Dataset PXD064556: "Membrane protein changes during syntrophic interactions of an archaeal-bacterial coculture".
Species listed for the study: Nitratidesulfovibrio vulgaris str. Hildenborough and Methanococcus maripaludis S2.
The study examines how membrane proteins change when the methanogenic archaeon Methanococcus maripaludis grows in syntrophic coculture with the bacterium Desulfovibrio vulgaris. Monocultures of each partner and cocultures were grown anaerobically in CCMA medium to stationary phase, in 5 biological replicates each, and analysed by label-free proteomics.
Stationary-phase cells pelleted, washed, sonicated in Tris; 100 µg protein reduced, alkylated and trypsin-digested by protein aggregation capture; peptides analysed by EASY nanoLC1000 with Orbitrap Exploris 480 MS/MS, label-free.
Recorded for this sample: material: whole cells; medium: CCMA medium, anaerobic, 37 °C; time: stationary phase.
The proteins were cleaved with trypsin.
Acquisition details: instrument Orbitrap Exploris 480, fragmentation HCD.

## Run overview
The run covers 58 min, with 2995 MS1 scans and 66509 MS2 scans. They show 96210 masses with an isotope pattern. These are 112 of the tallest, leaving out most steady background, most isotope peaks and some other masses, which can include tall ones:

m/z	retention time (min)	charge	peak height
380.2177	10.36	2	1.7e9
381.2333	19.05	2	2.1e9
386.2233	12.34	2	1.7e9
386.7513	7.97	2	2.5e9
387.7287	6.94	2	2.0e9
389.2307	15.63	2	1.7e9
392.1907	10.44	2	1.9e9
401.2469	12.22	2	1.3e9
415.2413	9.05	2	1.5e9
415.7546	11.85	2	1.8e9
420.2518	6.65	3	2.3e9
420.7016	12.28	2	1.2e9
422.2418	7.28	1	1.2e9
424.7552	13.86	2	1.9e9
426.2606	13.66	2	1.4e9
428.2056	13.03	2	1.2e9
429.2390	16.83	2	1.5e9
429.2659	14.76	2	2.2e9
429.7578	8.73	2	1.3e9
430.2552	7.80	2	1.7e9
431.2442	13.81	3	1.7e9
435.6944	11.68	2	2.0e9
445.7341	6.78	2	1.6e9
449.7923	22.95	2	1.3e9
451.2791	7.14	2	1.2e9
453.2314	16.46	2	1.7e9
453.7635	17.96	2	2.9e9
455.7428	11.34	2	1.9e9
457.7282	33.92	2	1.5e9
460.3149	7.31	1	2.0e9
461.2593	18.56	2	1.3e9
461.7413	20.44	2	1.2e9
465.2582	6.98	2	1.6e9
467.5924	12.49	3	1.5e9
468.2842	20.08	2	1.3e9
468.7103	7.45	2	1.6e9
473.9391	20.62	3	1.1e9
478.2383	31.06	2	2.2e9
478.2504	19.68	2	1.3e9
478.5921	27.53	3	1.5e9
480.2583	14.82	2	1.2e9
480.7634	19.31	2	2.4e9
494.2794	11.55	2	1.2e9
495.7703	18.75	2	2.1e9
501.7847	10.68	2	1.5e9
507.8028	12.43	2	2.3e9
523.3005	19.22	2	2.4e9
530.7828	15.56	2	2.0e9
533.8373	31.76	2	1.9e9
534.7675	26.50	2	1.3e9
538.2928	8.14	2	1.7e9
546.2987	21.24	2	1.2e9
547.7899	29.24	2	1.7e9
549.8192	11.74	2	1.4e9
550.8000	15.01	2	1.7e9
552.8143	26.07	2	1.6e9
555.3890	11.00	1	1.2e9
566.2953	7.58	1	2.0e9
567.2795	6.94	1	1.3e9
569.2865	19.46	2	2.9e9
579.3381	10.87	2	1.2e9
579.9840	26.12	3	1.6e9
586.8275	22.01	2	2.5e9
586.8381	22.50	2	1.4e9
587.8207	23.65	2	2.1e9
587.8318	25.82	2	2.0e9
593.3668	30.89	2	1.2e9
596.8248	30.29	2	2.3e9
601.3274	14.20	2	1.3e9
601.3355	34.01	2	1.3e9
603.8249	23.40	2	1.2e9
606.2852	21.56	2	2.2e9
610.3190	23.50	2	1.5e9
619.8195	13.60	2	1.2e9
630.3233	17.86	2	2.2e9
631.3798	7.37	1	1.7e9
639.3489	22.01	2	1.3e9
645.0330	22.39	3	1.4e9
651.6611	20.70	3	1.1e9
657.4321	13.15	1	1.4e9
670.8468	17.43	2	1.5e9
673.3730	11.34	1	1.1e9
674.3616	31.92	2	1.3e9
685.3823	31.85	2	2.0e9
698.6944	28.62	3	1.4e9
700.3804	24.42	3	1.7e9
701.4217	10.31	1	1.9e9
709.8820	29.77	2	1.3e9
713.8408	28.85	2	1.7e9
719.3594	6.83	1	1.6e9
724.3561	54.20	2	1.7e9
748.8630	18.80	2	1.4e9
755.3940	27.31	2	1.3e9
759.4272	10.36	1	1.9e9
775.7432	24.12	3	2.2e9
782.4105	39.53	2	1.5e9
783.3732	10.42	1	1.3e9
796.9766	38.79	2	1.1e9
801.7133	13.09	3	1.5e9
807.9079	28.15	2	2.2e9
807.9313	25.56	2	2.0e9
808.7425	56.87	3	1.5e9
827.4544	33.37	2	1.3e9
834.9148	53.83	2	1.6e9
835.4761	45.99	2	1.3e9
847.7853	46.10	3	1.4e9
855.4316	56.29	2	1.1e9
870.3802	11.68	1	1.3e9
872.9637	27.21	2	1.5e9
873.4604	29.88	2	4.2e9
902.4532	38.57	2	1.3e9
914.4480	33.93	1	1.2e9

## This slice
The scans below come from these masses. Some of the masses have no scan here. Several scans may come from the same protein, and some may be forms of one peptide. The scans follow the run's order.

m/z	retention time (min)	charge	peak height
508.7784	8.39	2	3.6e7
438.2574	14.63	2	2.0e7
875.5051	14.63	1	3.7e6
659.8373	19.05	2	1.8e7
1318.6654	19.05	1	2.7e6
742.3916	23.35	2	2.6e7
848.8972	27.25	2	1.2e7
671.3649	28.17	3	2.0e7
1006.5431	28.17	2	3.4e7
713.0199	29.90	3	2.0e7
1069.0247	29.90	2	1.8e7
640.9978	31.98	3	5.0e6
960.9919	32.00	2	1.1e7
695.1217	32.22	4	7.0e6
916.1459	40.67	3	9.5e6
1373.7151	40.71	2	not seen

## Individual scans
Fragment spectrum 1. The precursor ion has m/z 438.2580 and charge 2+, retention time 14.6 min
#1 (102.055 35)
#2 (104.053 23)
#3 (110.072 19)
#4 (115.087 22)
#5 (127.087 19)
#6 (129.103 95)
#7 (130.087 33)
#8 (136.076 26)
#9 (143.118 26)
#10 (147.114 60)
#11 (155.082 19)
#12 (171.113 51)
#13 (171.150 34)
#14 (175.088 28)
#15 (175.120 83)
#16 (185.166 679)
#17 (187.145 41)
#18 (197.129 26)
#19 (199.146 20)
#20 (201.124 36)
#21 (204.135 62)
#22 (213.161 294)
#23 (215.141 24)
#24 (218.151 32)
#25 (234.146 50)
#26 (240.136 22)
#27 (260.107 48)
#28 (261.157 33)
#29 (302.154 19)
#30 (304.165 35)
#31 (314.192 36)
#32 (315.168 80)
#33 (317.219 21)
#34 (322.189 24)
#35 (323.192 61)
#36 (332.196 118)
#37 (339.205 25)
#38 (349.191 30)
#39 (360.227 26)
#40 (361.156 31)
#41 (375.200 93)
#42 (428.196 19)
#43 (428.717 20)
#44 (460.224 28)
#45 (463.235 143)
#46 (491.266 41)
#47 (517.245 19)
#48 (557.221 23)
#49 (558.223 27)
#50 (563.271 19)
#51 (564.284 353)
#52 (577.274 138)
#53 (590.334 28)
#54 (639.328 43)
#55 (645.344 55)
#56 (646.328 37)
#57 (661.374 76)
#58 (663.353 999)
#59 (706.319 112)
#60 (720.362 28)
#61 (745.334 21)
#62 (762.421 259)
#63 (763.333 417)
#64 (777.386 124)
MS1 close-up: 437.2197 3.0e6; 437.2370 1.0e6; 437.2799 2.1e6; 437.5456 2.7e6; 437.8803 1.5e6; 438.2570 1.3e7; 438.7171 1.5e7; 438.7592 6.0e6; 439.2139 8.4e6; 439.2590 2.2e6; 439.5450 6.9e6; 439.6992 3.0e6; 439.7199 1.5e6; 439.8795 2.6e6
Leading candidate: IVVTMQGK
Est. probability: 0.99
Protein: Ancillary SecYEG translocon subunit/Cell division coordinator CpoB TPR domain-containing protein (DVU_1952, Q72AP0, Nitratidesulfovibrio vulgaris)
Peak assignments: 104.053 = immonium M, 129.103 = y1-H2O, 130.087 = y1-NH3, 147.114 = y1, 171.150 = int(VV-CO), 185.166 = a2, 199.146 = int(VV), 201.124 = int(VT), 204.135 = y2, 213.161 = b2, 260.107 = int(MQ), 315.168 = y3-NH3, 332.196 = y3, 361.156 = int(TMQ), 460.224 = int(VTMQ), 463.235 = y4, 564.284 = y5, 645.344 = y6-H2O, 646.328 = y6-NH3, 663.353 = y6, 762.421 = y7

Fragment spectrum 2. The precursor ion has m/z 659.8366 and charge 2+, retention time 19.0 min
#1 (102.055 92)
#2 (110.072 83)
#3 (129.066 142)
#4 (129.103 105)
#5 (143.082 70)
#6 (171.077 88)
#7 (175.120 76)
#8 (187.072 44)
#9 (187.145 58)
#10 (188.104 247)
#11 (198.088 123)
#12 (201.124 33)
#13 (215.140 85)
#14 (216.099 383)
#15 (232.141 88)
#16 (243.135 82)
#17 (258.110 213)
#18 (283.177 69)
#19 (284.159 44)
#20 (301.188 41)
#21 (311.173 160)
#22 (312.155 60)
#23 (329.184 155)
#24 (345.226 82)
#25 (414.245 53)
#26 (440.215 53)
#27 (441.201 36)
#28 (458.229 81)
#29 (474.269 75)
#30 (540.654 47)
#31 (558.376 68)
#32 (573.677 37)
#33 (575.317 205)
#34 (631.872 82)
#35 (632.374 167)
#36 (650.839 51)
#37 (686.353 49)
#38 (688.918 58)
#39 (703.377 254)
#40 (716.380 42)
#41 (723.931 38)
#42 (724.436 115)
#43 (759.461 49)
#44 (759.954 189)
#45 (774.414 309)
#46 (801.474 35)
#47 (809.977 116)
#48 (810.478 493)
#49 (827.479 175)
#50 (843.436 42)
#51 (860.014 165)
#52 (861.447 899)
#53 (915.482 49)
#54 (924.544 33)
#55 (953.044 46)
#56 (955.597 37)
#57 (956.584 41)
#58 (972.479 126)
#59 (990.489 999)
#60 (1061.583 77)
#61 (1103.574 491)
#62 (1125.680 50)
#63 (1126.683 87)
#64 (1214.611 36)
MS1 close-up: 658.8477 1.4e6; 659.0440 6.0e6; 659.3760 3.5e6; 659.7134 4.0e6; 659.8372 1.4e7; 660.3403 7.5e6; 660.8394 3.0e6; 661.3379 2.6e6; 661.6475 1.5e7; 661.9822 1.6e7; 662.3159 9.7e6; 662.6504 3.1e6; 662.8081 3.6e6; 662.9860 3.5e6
Leading candidate: NTLESAQTELGR
Est. probability: 0.99
Protein: Ancillary SecYEG translocon subunit/Cell division coordinator CpoB TPR domain-containing protein (DVU_1952, Q72AP0, Nitratidesulfovibrio vulgaris)
Peak assignments: 102.055 = immonium E, 175.120 = y1, 187.145 = int(TL-CO), 188.104 = a2, 198.088 = b2-H2O, 215.140 = int(TL), 216.099 = b2, 232.141 = y2, 243.135 = int(LE), 301.188 = a3, 311.173 = b3-H2O, 312.155 = b3-NH3, 329.184 = b3, 345.226 = y3, 440.215 = b4-H2O, 441.201 = b4-NH3, 458.229 = b4, 474.269 = y4, 575.317 = y5, 686.353 = y6-NH3, 703.377 = y6, 774.414 = y7, 843.436 = y8-H2O, 861.447 = y8, 972.479 = y9-H2O, 990.489 = y9, 1103.574 = y10
Likely also present: AGEVTAALHGLKPGDKVGVR, 3+, precursor 659.05. Ions: 129.066 = b2, 258.110 = b3, 558.376 = y5, 827.479 = y8, 1125.680 = y11

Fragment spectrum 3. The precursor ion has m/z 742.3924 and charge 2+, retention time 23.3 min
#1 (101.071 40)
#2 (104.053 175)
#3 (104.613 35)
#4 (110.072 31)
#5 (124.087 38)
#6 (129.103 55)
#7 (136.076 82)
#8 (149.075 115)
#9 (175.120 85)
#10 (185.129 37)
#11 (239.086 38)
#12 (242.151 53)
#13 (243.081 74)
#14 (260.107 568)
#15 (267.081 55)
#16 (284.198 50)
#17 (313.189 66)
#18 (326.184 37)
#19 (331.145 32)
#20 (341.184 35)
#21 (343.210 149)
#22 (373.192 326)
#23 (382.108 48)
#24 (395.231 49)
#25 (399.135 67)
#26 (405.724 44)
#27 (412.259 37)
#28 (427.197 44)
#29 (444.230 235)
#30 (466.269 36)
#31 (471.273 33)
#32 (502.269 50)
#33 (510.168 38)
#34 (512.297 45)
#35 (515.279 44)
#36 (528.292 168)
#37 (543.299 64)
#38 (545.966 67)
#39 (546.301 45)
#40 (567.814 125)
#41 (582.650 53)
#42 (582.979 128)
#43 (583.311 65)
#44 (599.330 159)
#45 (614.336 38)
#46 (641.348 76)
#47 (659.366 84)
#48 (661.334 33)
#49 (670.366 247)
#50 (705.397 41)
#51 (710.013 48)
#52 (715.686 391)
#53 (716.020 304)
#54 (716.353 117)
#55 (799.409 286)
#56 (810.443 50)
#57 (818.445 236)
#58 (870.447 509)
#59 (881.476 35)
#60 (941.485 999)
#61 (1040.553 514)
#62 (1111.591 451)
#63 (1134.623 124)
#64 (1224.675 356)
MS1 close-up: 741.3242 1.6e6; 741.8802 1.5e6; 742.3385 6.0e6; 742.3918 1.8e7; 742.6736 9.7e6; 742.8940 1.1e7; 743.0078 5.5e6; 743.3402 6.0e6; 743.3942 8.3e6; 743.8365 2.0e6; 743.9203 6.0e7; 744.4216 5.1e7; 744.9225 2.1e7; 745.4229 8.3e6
Leading candidate: MQLAVAAEAAGQPAR
Est. probability: 0.99
Protein: Ancillary SecYEG translocon subunit/Cell division coordinator CpoB TPR domain-containing protein (DVU_1952, Q72AP0, Nitratidesulfovibrio vulgaris)
Peak assignments: 101.071 = immonium Q, 104.053 = immonium M, 175.120 = y1, 185.129 = int(LA), 242.151 = int(QL), 243.081 = b2-NH3, 260.107 = b2, 284.198 = int(LAV), 313.189 = int(QLA), 326.184 = y3-NH3, 343.210 = y3, 373.192 = b3, 412.259 = int(QLAV), 444.230 = b4, 471.273 = y4, 528.292 = y5, 543.299 = b5, 599.330 = y6, 614.336 = b6, 670.366 = y7, 799.409 = y8, 870.447 = y9, 941.485 = y10, 1040.553 = y11, 1111.591 = y12, 1224.675 = y13

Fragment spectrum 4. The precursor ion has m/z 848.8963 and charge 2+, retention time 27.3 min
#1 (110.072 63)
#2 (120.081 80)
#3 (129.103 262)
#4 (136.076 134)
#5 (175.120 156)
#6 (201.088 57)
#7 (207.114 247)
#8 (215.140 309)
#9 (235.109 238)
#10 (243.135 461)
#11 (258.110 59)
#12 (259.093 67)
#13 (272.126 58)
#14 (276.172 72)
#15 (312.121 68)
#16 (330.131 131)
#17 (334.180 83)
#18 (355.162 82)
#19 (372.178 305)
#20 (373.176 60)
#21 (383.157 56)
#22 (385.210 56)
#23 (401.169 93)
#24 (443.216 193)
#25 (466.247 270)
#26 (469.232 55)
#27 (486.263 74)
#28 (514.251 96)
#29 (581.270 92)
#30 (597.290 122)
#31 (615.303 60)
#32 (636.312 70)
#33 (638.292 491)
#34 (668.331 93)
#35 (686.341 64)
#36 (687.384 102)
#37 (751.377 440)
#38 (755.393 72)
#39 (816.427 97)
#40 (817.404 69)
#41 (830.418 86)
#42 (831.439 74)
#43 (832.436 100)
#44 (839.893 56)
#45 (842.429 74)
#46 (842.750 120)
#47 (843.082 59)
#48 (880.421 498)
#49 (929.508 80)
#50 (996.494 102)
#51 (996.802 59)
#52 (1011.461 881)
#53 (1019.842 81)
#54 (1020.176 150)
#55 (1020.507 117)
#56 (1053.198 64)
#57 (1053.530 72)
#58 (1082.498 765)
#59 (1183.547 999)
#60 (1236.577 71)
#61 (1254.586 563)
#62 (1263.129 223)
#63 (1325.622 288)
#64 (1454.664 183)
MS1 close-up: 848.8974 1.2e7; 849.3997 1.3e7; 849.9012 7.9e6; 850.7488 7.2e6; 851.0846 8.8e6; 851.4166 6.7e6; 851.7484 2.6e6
Leading candidate: LEEAATAMELGDYQR
Est. probability: 0.90
Protein: Ancillary SecYEG translocon subunit/Cell division coordinator CpoB TPR domain-containing protein (DVU_1952, Q72AP0, Nitratidesulfovibrio vulgaris)
Peak assignments: 136.076 = immonium Y, 175.120 = y1, 201.088 = int(EA), 215.140 = a2, 243.135 = b2, 259.093 = int(EE), 272.126 = int(EAA), 312.121 = int(EEA-H2O), 330.131 = int(EEA), 372.178 = b3, 373.176 = int(EAAT), 401.169 = int(EEAA), 443.216 = b4, 466.247 = y3, 514.251 = b5, 581.270 = y4, 597.290 = b6-H2O, 615.303 = b6, 638.292 = y5, 668.331 = b7-H2O, 686.341 = b7, 751.377 = y6, 839.893 = precursor-H2O 2+, 880.421 = y7, 1011.461 = y8, 1082.498 = y9, 1183.547 = y10, 1236.577 = y11-H2O, 1254.586 = y11, 1325.622 = y12, 1454.664 = y13
Likely also present: AYVAGEFKPNAGAHSGRDWGKFDIEAEVVNR, 4+, precursor 848.43. Ions: 235.109 = b2, 334.180 = b3, 687.384 = y6, 816.427 = y7, 929.508 = y8

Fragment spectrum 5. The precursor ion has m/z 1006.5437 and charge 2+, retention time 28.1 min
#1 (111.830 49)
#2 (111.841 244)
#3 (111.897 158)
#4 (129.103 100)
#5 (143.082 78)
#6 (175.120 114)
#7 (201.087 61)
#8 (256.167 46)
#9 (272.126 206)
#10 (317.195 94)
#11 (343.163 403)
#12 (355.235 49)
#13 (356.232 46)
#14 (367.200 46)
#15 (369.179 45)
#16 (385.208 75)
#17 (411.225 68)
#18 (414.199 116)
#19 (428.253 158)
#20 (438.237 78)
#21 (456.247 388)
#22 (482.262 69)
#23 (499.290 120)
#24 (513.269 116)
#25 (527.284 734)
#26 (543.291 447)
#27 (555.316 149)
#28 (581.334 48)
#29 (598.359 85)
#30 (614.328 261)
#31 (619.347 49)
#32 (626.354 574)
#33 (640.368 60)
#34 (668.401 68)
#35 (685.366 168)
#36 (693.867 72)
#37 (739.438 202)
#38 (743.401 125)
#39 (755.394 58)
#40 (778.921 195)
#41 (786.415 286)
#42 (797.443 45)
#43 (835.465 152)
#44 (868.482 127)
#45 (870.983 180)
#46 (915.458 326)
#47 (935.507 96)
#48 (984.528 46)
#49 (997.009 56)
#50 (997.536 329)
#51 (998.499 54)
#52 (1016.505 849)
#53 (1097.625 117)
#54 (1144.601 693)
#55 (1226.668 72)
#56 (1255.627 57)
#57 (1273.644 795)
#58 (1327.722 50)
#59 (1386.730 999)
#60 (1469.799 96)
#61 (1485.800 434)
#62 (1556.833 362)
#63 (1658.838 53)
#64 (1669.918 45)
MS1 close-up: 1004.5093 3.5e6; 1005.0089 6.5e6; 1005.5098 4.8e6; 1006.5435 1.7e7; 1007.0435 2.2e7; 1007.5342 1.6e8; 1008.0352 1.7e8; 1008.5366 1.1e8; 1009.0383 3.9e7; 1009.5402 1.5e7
Leading candidate: AAEALAVLEKTETAAPEAAR
Est. probability: 0.99
Protein: Ancillary SecYEG translocon subunit/Cell division coordinator CpoB TPR domain-containing protein (DVU_1952, Q72AP0, Nitratidesulfovibrio vulgaris)
Peak assignments: 143.082 = b2, 175.120 = y1, 201.087 = int(AE), 256.167 = int(ALA), 272.126 = b3, 317.195 = y3, 343.163 = b4, 355.235 = int(ALAV), 369.179 = int(AAPE), 385.208 = int(AEAL), 428.253 = a5, 438.237 = b5-H2O, 456.247 = b5, 499.290 = a6, 527.284 = b6, 543.291 = y5, 598.359 = a7, 614.328 = y6, 626.354 = b7, 685.366 = y7, 693.867 = y13 2+, 739.438 = b8, 743.401 = y14 2+, 778.921 = y15 2+, 786.415 = y8, 835.465 = y16 2+, 868.482 = b9, 870.983 = y17 2+, 915.458 = y9, 935.507 = y18 2+, 997.536 = precursor-H2O 2+, 998.499 = y10-H2O, 1016.505 = y10, 1097.625 = b11, 1144.601 = y11, 1226.668 = b12, 1255.627 = y12-H2O, 1273.644 = y12, 1327.722 = b13, 1386.730 = y13, 1469.799 = b15, 1485.800 = y14, 1556.833 = y15, 1669.918 = y16

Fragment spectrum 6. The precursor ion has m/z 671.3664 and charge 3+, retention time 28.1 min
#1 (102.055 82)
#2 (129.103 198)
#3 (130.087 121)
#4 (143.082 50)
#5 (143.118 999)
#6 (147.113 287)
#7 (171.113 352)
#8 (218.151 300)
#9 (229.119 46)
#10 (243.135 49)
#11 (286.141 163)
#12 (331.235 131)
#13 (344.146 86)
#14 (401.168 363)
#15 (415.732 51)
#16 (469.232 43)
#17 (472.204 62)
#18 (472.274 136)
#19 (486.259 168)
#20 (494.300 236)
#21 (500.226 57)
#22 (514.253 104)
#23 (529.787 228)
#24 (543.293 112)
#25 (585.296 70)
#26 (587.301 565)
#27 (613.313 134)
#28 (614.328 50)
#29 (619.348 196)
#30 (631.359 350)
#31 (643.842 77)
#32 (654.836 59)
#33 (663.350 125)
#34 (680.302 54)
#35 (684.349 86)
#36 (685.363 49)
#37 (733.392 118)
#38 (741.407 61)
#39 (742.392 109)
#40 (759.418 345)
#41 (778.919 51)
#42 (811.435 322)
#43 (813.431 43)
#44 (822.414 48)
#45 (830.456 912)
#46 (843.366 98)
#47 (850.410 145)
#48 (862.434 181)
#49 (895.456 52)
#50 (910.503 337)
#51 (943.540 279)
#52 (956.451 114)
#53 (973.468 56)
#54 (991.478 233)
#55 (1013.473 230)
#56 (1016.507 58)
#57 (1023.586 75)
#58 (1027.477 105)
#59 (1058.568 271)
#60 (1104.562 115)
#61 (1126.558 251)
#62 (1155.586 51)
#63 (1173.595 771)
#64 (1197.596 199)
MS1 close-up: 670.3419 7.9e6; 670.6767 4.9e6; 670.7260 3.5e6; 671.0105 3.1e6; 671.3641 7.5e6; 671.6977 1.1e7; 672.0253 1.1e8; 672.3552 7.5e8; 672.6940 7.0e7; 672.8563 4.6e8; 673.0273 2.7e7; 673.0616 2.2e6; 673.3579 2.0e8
The same neutral mass as scan 5, at another charge and at about the same time. Shared peaks include scan 5's b2, y5, y6, y7, y10 and y15 2+.
Leading candidate: AAEALAVLEKTETAAPEAAR
Est. probability: 0.90
Protein: Ancillary SecYEG translocon subunit/Cell division coordinator CpoB TPR domain-containing protein (DVU_1952, Q72AP0, Nitratidesulfovibrio vulgaris)
Peak assignments: 102.055 = immonium E, 143.082 = b2, 543.293 = y5, 614.328 = y6, 685.363 = y7, 778.919 = y15 2+, 1016.507 = y10
Likely also present: KLNPATGEVLEENPDFLK, 3+, precursor 672.03. Ions: 147.113 = y1, 619.348 = y5, 733.392 = y6, 811.435 = b8, 862.434 = y7, 910.503 = b9, 991.478 = y8, 1023.586 = b10, 1104.562 = y9

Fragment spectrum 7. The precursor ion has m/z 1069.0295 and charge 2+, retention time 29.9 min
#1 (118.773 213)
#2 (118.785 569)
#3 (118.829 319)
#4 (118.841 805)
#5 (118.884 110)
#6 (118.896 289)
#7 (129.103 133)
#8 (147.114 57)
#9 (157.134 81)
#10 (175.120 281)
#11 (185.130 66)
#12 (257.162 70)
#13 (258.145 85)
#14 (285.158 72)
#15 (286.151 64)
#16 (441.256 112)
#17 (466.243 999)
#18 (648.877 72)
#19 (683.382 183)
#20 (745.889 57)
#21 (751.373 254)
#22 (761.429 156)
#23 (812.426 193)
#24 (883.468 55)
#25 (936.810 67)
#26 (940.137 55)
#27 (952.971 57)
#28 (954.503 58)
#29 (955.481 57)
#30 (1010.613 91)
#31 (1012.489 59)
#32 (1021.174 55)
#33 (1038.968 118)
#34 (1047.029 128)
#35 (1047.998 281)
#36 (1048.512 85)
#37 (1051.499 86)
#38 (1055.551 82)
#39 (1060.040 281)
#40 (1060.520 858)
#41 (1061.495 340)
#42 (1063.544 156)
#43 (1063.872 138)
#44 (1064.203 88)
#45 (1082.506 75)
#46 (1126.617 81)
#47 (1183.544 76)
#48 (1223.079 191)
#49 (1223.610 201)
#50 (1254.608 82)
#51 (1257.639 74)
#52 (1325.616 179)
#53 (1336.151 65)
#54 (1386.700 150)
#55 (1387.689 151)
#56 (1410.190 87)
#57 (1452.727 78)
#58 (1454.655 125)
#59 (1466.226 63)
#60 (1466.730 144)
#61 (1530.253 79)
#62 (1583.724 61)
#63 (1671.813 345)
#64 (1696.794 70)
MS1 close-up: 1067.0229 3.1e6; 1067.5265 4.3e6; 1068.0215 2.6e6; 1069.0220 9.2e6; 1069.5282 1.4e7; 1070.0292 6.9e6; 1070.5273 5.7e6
Against scan 4, this peptide measures about 440.27 Da heavier. Shared peaks include scan 4's y1, y3, y6, y9, y10, y12 and y13. Moved by the same mass: scan 4's b3 to 812.426 (b7 here), b4 to 883.468 (b8 here), b5 to 954.503 (b9 here), b6 to 1055.551 (b10 here).
Leading candidate: NAVRLEEAATAMELGDYQR
Est. probability: 0.99
Protein: Ancillary SecYEG translocon subunit/Cell division coordinator CpoB TPR domain-containing protein (DVU_1952, Q72AP0, Nitratidesulfovibrio vulgaris)
Peak assignments: 175.120 = y1, 257.162 = a3, 285.158 = b3, 286.151 = y2-NH3, 441.256 = b4, 466.243 = y3, 683.382 = b6, 751.373 = y6, 812.426 = b7, 883.468 = b8, 954.503 = b9, 1055.551 = b10, 1060.520 = precursor-NH3 2+, 1082.506 = y9, 1183.544 = y10, 1257.639 = b12, 1325.616 = y12, 1454.655 = y13, 1583.724 = y14, 1671.813 = b16, 1696.794 = y15

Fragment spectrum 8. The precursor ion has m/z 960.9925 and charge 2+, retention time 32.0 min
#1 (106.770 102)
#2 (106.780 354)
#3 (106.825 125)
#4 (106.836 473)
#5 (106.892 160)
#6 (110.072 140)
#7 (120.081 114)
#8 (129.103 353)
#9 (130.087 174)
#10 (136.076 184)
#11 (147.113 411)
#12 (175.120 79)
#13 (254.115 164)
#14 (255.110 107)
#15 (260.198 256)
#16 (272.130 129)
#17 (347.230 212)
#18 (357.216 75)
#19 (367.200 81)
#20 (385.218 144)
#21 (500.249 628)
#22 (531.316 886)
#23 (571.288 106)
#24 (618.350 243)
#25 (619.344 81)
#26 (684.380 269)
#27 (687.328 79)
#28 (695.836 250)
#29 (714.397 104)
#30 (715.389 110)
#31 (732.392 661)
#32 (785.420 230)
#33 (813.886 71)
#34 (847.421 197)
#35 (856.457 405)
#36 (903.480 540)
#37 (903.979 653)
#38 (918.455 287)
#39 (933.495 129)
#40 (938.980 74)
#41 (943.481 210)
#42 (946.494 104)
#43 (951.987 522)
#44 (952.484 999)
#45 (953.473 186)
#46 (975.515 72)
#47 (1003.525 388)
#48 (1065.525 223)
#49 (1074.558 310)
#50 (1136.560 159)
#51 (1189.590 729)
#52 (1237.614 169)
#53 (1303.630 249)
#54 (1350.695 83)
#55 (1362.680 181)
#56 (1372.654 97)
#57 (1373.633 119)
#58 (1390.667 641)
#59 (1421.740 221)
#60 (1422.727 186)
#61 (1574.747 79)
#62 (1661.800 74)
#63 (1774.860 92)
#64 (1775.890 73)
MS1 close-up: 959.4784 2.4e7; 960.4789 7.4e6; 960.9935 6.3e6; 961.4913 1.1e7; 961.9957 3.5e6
Leading candidate: DRLDALTAFADNSPSSLK
Est. probability: 0.99
Protein: Ancillary SecYEG translocon subunit/Cell division coordinator CpoB TPR domain-containing protein (DVU_1952, Q72AP0, Nitratidesulfovibrio vulgaris)
Peak assignments: 120.081 = immonium F, 129.103 = y1-H2O, 130.087 = y1-NH3, 147.113 = y1, 255.110 = b2-NH3, 260.198 = y2, 347.230 = y3, 357.216 = int(ALTA), 385.218 = b3, 500.249 = b4, 531.316 = y5, 571.288 = b5, 618.350 = y6, 687.328 = b13-NH3 2+, 695.836 = b13 2+, 732.392 = y7, 785.420 = b7, 847.421 = y8, 856.457 = b8, 903.480 = y17 2+, 903.979 = y17 2+ 13C, 918.455 = y9, 951.987 = precursor-H2O 2+, 952.484 = precursor-NH3 2+, 1003.525 = b9, 1065.525 = y10, 1074.558 = b10, 1136.560 = y11, 1189.590 = b11, 1237.614 = y12, 1303.630 = b12, 1350.695 = y13, 1362.680 = a13, 1372.654 = b13-H2O, 1373.633 = b13-NH3, 1390.667 = b13, 1421.740 = y14, 1574.747 = b15, 1661.800 = b16, 1774.860 = b17

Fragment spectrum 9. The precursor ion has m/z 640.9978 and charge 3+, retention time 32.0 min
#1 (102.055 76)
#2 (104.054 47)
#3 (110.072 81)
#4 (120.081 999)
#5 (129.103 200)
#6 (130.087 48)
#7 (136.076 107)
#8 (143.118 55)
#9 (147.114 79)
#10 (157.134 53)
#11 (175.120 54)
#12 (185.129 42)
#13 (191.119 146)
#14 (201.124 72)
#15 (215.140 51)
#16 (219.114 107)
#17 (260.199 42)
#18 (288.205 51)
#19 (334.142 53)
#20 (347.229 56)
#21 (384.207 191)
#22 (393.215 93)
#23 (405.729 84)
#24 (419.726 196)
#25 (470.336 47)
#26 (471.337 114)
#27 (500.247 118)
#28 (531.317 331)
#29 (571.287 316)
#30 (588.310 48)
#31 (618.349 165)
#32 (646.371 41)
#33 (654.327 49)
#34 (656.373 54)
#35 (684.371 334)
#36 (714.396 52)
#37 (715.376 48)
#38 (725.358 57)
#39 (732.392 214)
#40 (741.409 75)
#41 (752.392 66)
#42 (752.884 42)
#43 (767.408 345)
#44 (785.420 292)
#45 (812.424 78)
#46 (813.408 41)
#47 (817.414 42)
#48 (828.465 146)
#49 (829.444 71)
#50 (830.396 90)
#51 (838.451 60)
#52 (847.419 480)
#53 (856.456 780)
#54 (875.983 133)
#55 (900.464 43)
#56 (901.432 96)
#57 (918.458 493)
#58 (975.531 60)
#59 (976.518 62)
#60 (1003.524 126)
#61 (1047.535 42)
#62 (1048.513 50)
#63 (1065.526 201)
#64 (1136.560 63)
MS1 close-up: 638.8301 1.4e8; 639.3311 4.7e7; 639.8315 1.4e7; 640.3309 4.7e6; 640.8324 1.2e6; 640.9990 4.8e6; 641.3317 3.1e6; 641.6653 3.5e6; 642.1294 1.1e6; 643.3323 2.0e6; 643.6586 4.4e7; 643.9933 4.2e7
The same neutral mass as scan 8, in a different charge state and at about the same time. Recurring here: that scan's y3, y5, y6, y7, y8, y9, y10 and y11.
Leading candidate: DRLDALTAFADNSPSSLK
Est. probability: 0.99
Protein: Ancillary SecYEG translocon subunit/Cell division coordinator CpoB TPR domain-containing protein (DVU_1952, Q72AP0, Nitratidesulfovibrio vulgaris)
Peak assignments: 120.081 = immonium F, 129.103 = y1-H2O, 130.087 = y1-NH3, 147.114 = y1, 157.134 = int(AL-CO), 185.129 = int(AL), 191.119 = int(AF-CO), 201.124 = int(SL), 215.140 = int(LT), 219.114 = int(AF), 260.199 = y2, 334.142 = int(FAD), 347.229 = y3, 384.207 = b7-H2O 2+, 393.215 = b7 2+, 419.726 = b8-H2O 2+, 500.247 = b4, 531.317 = y5, 571.287 = b5, 618.349 = y6, 656.373 = a6, 684.371 = b6, 732.392 = y7, 767.408 = b7-H2O, 785.420 = b7, 828.465 = a8, 830.396 = y8-NH3, 838.451 = b8-H2O, 847.419 = y8, 856.456 = b8, 901.432 = y9-NH3, 918.458 = y9, 975.531 = a9, 1003.524 = b9, 1065.526 = y10, 1136.560 = y11

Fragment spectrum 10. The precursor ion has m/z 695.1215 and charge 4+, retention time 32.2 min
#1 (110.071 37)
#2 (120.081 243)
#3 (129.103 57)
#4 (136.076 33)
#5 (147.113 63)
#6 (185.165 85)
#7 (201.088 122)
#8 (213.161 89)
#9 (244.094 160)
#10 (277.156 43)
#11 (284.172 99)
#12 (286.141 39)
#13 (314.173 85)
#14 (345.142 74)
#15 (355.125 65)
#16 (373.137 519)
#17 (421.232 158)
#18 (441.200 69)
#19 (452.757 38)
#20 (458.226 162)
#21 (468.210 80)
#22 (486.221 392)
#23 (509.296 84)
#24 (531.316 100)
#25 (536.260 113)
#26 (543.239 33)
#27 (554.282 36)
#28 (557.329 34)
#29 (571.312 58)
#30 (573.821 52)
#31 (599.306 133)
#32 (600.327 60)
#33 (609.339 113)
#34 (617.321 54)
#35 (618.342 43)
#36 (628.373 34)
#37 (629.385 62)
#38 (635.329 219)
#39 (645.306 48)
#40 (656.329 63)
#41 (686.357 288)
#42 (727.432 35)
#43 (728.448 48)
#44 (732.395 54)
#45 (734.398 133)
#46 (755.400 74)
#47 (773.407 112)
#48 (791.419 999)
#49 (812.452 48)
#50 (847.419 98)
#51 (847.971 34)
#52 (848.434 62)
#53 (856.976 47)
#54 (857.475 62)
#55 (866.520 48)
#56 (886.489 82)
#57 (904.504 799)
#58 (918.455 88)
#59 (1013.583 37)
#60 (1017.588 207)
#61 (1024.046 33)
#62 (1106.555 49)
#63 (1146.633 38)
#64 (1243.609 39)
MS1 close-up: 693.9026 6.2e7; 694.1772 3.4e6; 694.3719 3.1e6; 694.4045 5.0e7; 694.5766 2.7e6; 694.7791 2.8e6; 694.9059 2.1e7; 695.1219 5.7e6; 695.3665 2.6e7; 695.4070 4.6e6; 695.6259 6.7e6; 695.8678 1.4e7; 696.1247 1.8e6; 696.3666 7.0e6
Compared with scan 9, this peptide measures about 856.49 Da heavier. Recurring here: that scan's y1, y5, y6, y7, y8 and y9.
Leading candidate: IVVTMQGKDRLDALTAFADNSPSSLK
Est. probability: 0.90
Protein: Ancillary SecYEG translocon subunit/Cell division coordinator CpoB TPR domain-containing protein (DVU_1952, Q72AP0, Nitratidesulfovibrio vulgaris)
Peak assignments: 120.081 = immonium F, 129.103 = y1-H2O, 147.113 = y1, 185.165 = a2, 213.161 = b2, 531.316 = y5, 618.342 = y6, 732.395 = y7, 812.452 = b15-H2O 2+, 847.419 = y8, 847.971 = b16-H2O 2+, 856.976 = b16 2+, 857.475 = b16 2+ 13C, 918.455 = y9

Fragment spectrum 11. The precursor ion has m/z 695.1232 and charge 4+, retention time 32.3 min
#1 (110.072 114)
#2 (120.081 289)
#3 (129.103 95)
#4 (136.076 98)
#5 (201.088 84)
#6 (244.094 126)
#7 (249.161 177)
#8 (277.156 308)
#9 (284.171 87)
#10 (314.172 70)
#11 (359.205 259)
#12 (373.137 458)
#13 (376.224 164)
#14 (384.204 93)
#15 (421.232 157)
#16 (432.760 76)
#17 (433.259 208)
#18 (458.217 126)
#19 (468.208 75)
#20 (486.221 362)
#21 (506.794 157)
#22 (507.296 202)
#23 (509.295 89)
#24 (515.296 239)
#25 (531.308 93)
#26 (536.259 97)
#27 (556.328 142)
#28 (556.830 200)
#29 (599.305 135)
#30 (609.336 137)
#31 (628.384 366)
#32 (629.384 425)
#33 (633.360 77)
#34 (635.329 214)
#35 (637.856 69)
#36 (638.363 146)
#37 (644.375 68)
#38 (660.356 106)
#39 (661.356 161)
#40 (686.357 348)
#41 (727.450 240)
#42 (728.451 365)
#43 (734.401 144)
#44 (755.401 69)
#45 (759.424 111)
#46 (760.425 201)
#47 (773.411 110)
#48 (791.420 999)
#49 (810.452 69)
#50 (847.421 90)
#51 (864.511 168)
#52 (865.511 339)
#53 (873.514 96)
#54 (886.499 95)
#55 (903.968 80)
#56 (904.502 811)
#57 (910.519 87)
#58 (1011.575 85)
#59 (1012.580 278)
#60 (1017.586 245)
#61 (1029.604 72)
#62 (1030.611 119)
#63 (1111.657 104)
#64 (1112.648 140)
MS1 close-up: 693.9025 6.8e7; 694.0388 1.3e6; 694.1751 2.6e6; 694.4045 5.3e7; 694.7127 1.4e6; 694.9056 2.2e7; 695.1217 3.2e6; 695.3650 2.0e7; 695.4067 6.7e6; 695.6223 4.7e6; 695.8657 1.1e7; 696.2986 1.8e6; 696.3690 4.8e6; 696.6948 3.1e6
Leading candidate: IVVTMQGKDRLDALTAFADNSPSSLK
Est. probability: 0.60
Alternatives: something else 0.40
Protein: Ancillary SecYEG translocon subunit/Cell division coordinator CpoB TPR domain-containing protein (DVU_1952, Q72AP0, Nitratidesulfovibrio vulgaris), if the peptide is right
Peak assignments: 120.081 = immonium F, 129.103 = y1-H2O, 531.308 = y5, 847.421 = y8
Likely also present: LYVFHVLGVPSR, 2+, precursor 693.90. Ions: 277.156 = b2, 359.205 = y3, 376.224 = b3, 515.296 = y5, 727.450 = y7, 759.424 = b6, 1011.575 = y9

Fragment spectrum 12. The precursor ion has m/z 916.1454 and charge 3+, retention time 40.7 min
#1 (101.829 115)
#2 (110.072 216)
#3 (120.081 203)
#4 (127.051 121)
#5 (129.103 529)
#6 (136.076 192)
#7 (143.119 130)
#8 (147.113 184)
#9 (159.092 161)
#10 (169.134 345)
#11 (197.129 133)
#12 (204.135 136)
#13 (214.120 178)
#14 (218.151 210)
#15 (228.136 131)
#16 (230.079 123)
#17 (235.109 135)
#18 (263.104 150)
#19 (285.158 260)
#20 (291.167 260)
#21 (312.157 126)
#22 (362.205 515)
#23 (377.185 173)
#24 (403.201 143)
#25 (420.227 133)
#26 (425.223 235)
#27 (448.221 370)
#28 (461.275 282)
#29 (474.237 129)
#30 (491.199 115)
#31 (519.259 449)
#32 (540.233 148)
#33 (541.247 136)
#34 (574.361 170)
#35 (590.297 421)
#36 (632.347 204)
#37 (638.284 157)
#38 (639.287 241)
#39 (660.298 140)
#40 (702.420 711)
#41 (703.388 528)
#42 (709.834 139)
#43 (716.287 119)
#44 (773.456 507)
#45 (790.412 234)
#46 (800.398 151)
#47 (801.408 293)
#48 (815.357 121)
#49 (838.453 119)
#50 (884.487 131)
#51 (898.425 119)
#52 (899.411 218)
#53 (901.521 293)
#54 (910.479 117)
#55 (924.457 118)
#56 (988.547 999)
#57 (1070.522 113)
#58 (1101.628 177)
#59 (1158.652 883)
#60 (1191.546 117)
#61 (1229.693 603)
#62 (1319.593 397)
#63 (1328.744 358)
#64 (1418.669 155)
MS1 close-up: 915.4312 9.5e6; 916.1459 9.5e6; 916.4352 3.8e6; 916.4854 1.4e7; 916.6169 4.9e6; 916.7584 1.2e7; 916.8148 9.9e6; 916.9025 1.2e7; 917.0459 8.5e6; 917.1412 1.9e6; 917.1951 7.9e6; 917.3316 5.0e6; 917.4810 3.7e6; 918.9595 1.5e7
Leading candidate: AAAAYAALSGDDGGAGVVAGISQAGALVASGK
Est. probability: 0.99
Protein: Ancillary SecYEG translocon subunit/Cell division coordinator CpoB TPR domain-containing protein (DVU_1952, Q72AP0, Nitratidesulfovibrio vulgaris)
Peak assignments: 129.103 = y1-H2O, 136.076 = immonium Y, 147.113 = y1, 204.135 = y2, 214.120 = b3, 228.136 = int(AGV), 230.079 = int(DGG), 235.109 = int(AY), 285.158 = b4, 291.167 = y3, 362.205 = y4, 377.185 = int(AAAY), 420.227 = a5, 448.221 = b5, 461.275 = y5, 519.259 = b6, 574.361 = y6, 590.297 = b7, 702.420 = y8, 703.388 = b8, 773.456 = y9, 790.412 = b9, 884.487 = y10-NH3, 901.521 = y10, 910.479 = precursor-NH3 3+, 988.547 = y11, 1101.628 = y12, 1158.652 = y13, 1191.546 = b14, 1229.693 = y14, 1319.593 = b16, 1418.669 = b17

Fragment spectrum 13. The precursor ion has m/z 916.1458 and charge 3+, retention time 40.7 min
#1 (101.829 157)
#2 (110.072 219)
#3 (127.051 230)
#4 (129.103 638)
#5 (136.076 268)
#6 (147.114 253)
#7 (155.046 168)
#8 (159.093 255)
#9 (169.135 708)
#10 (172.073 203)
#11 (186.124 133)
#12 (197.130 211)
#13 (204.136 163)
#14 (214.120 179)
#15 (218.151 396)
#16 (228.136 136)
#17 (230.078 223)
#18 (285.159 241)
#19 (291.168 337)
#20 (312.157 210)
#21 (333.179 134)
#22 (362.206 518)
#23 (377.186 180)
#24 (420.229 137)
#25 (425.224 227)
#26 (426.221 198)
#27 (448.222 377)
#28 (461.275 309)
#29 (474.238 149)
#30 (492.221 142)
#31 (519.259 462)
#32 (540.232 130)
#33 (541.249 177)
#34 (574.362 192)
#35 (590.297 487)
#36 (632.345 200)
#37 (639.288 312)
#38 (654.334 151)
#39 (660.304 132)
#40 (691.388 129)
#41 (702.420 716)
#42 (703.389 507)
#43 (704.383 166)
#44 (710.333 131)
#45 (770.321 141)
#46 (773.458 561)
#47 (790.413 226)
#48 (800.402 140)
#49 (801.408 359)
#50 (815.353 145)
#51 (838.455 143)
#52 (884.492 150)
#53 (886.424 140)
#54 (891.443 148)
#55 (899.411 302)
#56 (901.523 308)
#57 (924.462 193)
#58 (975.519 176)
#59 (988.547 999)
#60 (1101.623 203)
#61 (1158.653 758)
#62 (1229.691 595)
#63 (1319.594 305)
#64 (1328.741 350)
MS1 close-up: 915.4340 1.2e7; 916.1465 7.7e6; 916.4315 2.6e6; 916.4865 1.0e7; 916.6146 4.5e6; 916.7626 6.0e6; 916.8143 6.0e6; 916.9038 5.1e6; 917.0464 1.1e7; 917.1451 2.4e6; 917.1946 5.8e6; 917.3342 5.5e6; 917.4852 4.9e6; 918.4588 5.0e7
The same precursor as scan 12 and at about the same time. Recurring here: that scan's y6, y8, y9, y10, y11, y12, y13 and y14.
Leading candidate: AAAAYAALSGDDGGAGVVAGISQAGALVASGK
Est. probability: 0.99
Protein: Ancillary SecYEG translocon subunit/Cell division coordinator CpoB TPR domain-containing protein (DVU_1952, Q72AP0, Nitratidesulfovibrio vulgaris)
Peak assignments: 129.103 = y1-H2O, 136.076 = immonium Y, 147.114 = y1, 186.124 = a3, 204.136 = y2, 214.120 = b3, 228.136 = int(AGV), 230.078 = int(DGG), 285.159 = b4, 291.168 = y3, 362.206 = y4, 377.186 = int(AAAY), 420.229 = a5, 448.222 = b5, 461.275 = y5, 519.259 = b6, 574.362 = y6, 590.297 = b7, 702.420 = y8, 773.458 = y9, 790.413 = b9, 884.492 = y10-NH3, 901.523 = y10, 988.547 = y11, 1101.623 = y12, 1158.653 = y13, 1229.691 = y14, 1319.594 = b16

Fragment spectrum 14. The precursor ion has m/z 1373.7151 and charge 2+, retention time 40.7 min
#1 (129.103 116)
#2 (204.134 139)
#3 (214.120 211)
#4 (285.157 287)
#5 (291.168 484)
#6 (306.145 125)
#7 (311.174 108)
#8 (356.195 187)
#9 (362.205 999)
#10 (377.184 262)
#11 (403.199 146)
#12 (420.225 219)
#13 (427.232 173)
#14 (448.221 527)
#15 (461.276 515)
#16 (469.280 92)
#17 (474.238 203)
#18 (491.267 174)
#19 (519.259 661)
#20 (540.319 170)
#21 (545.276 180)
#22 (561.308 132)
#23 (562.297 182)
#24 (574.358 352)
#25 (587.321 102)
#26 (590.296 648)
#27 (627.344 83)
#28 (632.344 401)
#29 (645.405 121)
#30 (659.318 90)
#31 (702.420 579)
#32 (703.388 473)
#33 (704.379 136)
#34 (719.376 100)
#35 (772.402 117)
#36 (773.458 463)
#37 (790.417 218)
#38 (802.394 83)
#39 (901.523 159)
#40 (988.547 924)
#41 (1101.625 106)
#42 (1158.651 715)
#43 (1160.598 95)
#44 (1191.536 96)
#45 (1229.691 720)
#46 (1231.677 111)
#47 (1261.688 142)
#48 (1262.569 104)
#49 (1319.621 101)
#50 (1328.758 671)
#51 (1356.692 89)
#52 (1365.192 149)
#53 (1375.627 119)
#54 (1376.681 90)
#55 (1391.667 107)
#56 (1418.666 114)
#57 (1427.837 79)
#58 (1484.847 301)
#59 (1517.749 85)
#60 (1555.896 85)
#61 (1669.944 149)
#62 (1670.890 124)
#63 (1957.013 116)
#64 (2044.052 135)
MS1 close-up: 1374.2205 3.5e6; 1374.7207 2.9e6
Same neutral mass as scan 13, in a different charge state and at about the same time. Shared peaks include that scan's y6, y8, y9, y10, y11, y12, y13 and y14.
Leading candidate: AAAAYAALSGDDGGAGVVAGISQAGALVASGK
Est. probability: 0.99
Protein: Ancillary SecYEG translocon subunit/Cell division coordinator CpoB TPR domain-containing protein (DVU_1952, Q72AP0, Nitratidesulfovibrio vulgaris)
Peak assignments: 129.103 = y1-H2O, 204.134 = y2, 214.120 = b3, 285.157 = b4, 291.168 = y3, 306.145 = int(AAY), 362.205 = y4, 377.184 = int(AAAY), 420.225 = a5, 448.221 = b5, 461.276 = y5, 491.267 = a6, 519.259 = b6, 562.297 = a7, 574.358 = y6, 590.296 = b7, 645.405 = y7, 702.420 = y8, 703.388 = b8, 772.402 = b9-H2O, 773.458 = y9, 790.417 = b9, 901.523 = y10, 988.547 = y11, 1101.625 = y12, 1158.651 = y13, 1191.536 = b14, 1229.691 = y14, 1262.569 = b15, 1328.758 = y15, 1365.192 = precursor-NH3 2+, 1418.666 = b17, 1427.837 = y16, 1484.847 = y17, 1517.749 = b18, 1555.896 = y18, 1669.944 = y20, 1957.013 = y23, 2044.052 = y24

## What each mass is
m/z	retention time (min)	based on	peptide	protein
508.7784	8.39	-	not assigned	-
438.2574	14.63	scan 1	IVVTMQGK	Ancillary SecYEG translocon subunit/Cell division coordinator CpoB TPR domain-containing protein (Q72AP0)
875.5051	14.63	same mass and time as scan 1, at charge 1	IVVTMQGK	Ancillary SecYEG translocon subunit/Cell division coordinator CpoB TPR domain-containing protein (Q72AP0)
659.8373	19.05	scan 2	NTLESAQTELGR	Ancillary SecYEG translocon subunit/Cell division coordinator CpoB TPR domain-containing protein (Q72AP0)
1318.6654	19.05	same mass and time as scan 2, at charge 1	NTLESAQTELGR	Ancillary SecYEG translocon subunit/Cell division coordinator CpoB TPR domain-containing protein (Q72AP0)
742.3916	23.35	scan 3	MQLAVAAEAAGQPAR	Ancillary SecYEG translocon subunit/Cell division coordinator CpoB TPR domain-containing protein (Q72AP0)
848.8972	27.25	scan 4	LEEAATAMELGDYQR	Ancillary SecYEG translocon subunit/Cell division coordinator CpoB TPR domain-containing protein (Q72AP0)
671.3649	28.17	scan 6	AAEALAVLEKTETAAPEAAR	Ancillary SecYEG translocon subunit/Cell division coordinator CpoB TPR domain-containing protein (Q72AP0)
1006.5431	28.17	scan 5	AAEALAVLEKTETAAPEAAR	Ancillary SecYEG translocon subunit/Cell division coordinator CpoB TPR domain-containing protein (Q72AP0)
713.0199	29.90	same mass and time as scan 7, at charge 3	NAVRLEEAATAMELGDYQR	Ancillary SecYEG translocon subunit/Cell division coordinator CpoB TPR domain-containing protein (Q72AP0)
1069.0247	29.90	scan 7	NAVRLEEAATAMELGDYQR	Ancillary SecYEG translocon subunit/Cell division coordinator CpoB TPR domain-containing protein (Q72AP0)
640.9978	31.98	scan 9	DRLDALTAFADNSPSSLK	Ancillary SecYEG translocon subunit/Cell division coordinator CpoB TPR domain-containing protein (Q72AP0)
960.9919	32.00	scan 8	DRLDALTAFADNSPSSLK	Ancillary SecYEG translocon subunit/Cell division coordinator CpoB TPR domain-containing protein (Q72AP0)
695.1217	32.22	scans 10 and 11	IVVTMQGKDRLDALTAFADNSPSSLK	Ancillary SecYEG translocon subunit/Cell division coordinator CpoB TPR domain-containing protein (Q72AP0)
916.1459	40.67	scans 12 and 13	AAAAYAALSGDDGGAGVVAGISQAGALVASGK	Ancillary SecYEG translocon subunit/Cell division coordinator CpoB TPR domain-containing protein (Q72AP0)
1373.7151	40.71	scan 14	AAAAYAALSGDDGGAGVVAGISQAGALVASGK	Ancillary SecYEG translocon subunit/Cell division coordinator CpoB TPR domain-containing protein (Q72AP0)

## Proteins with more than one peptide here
- Scans 1, 2, 3, 4, 5, 6, 7, 8, 9, 10, 12, 13 and 14: 9 peptides of Ancillary SecYEG translocon subunit/Cell division coordinator CpoB TPR domain-containing protein (DVU_1952, Q72AP0, Nitratidesulfovibrio vulgaris). These scans cover residues 69-177 and 182-196 of its 231 residues. Scan 11 may belong here too.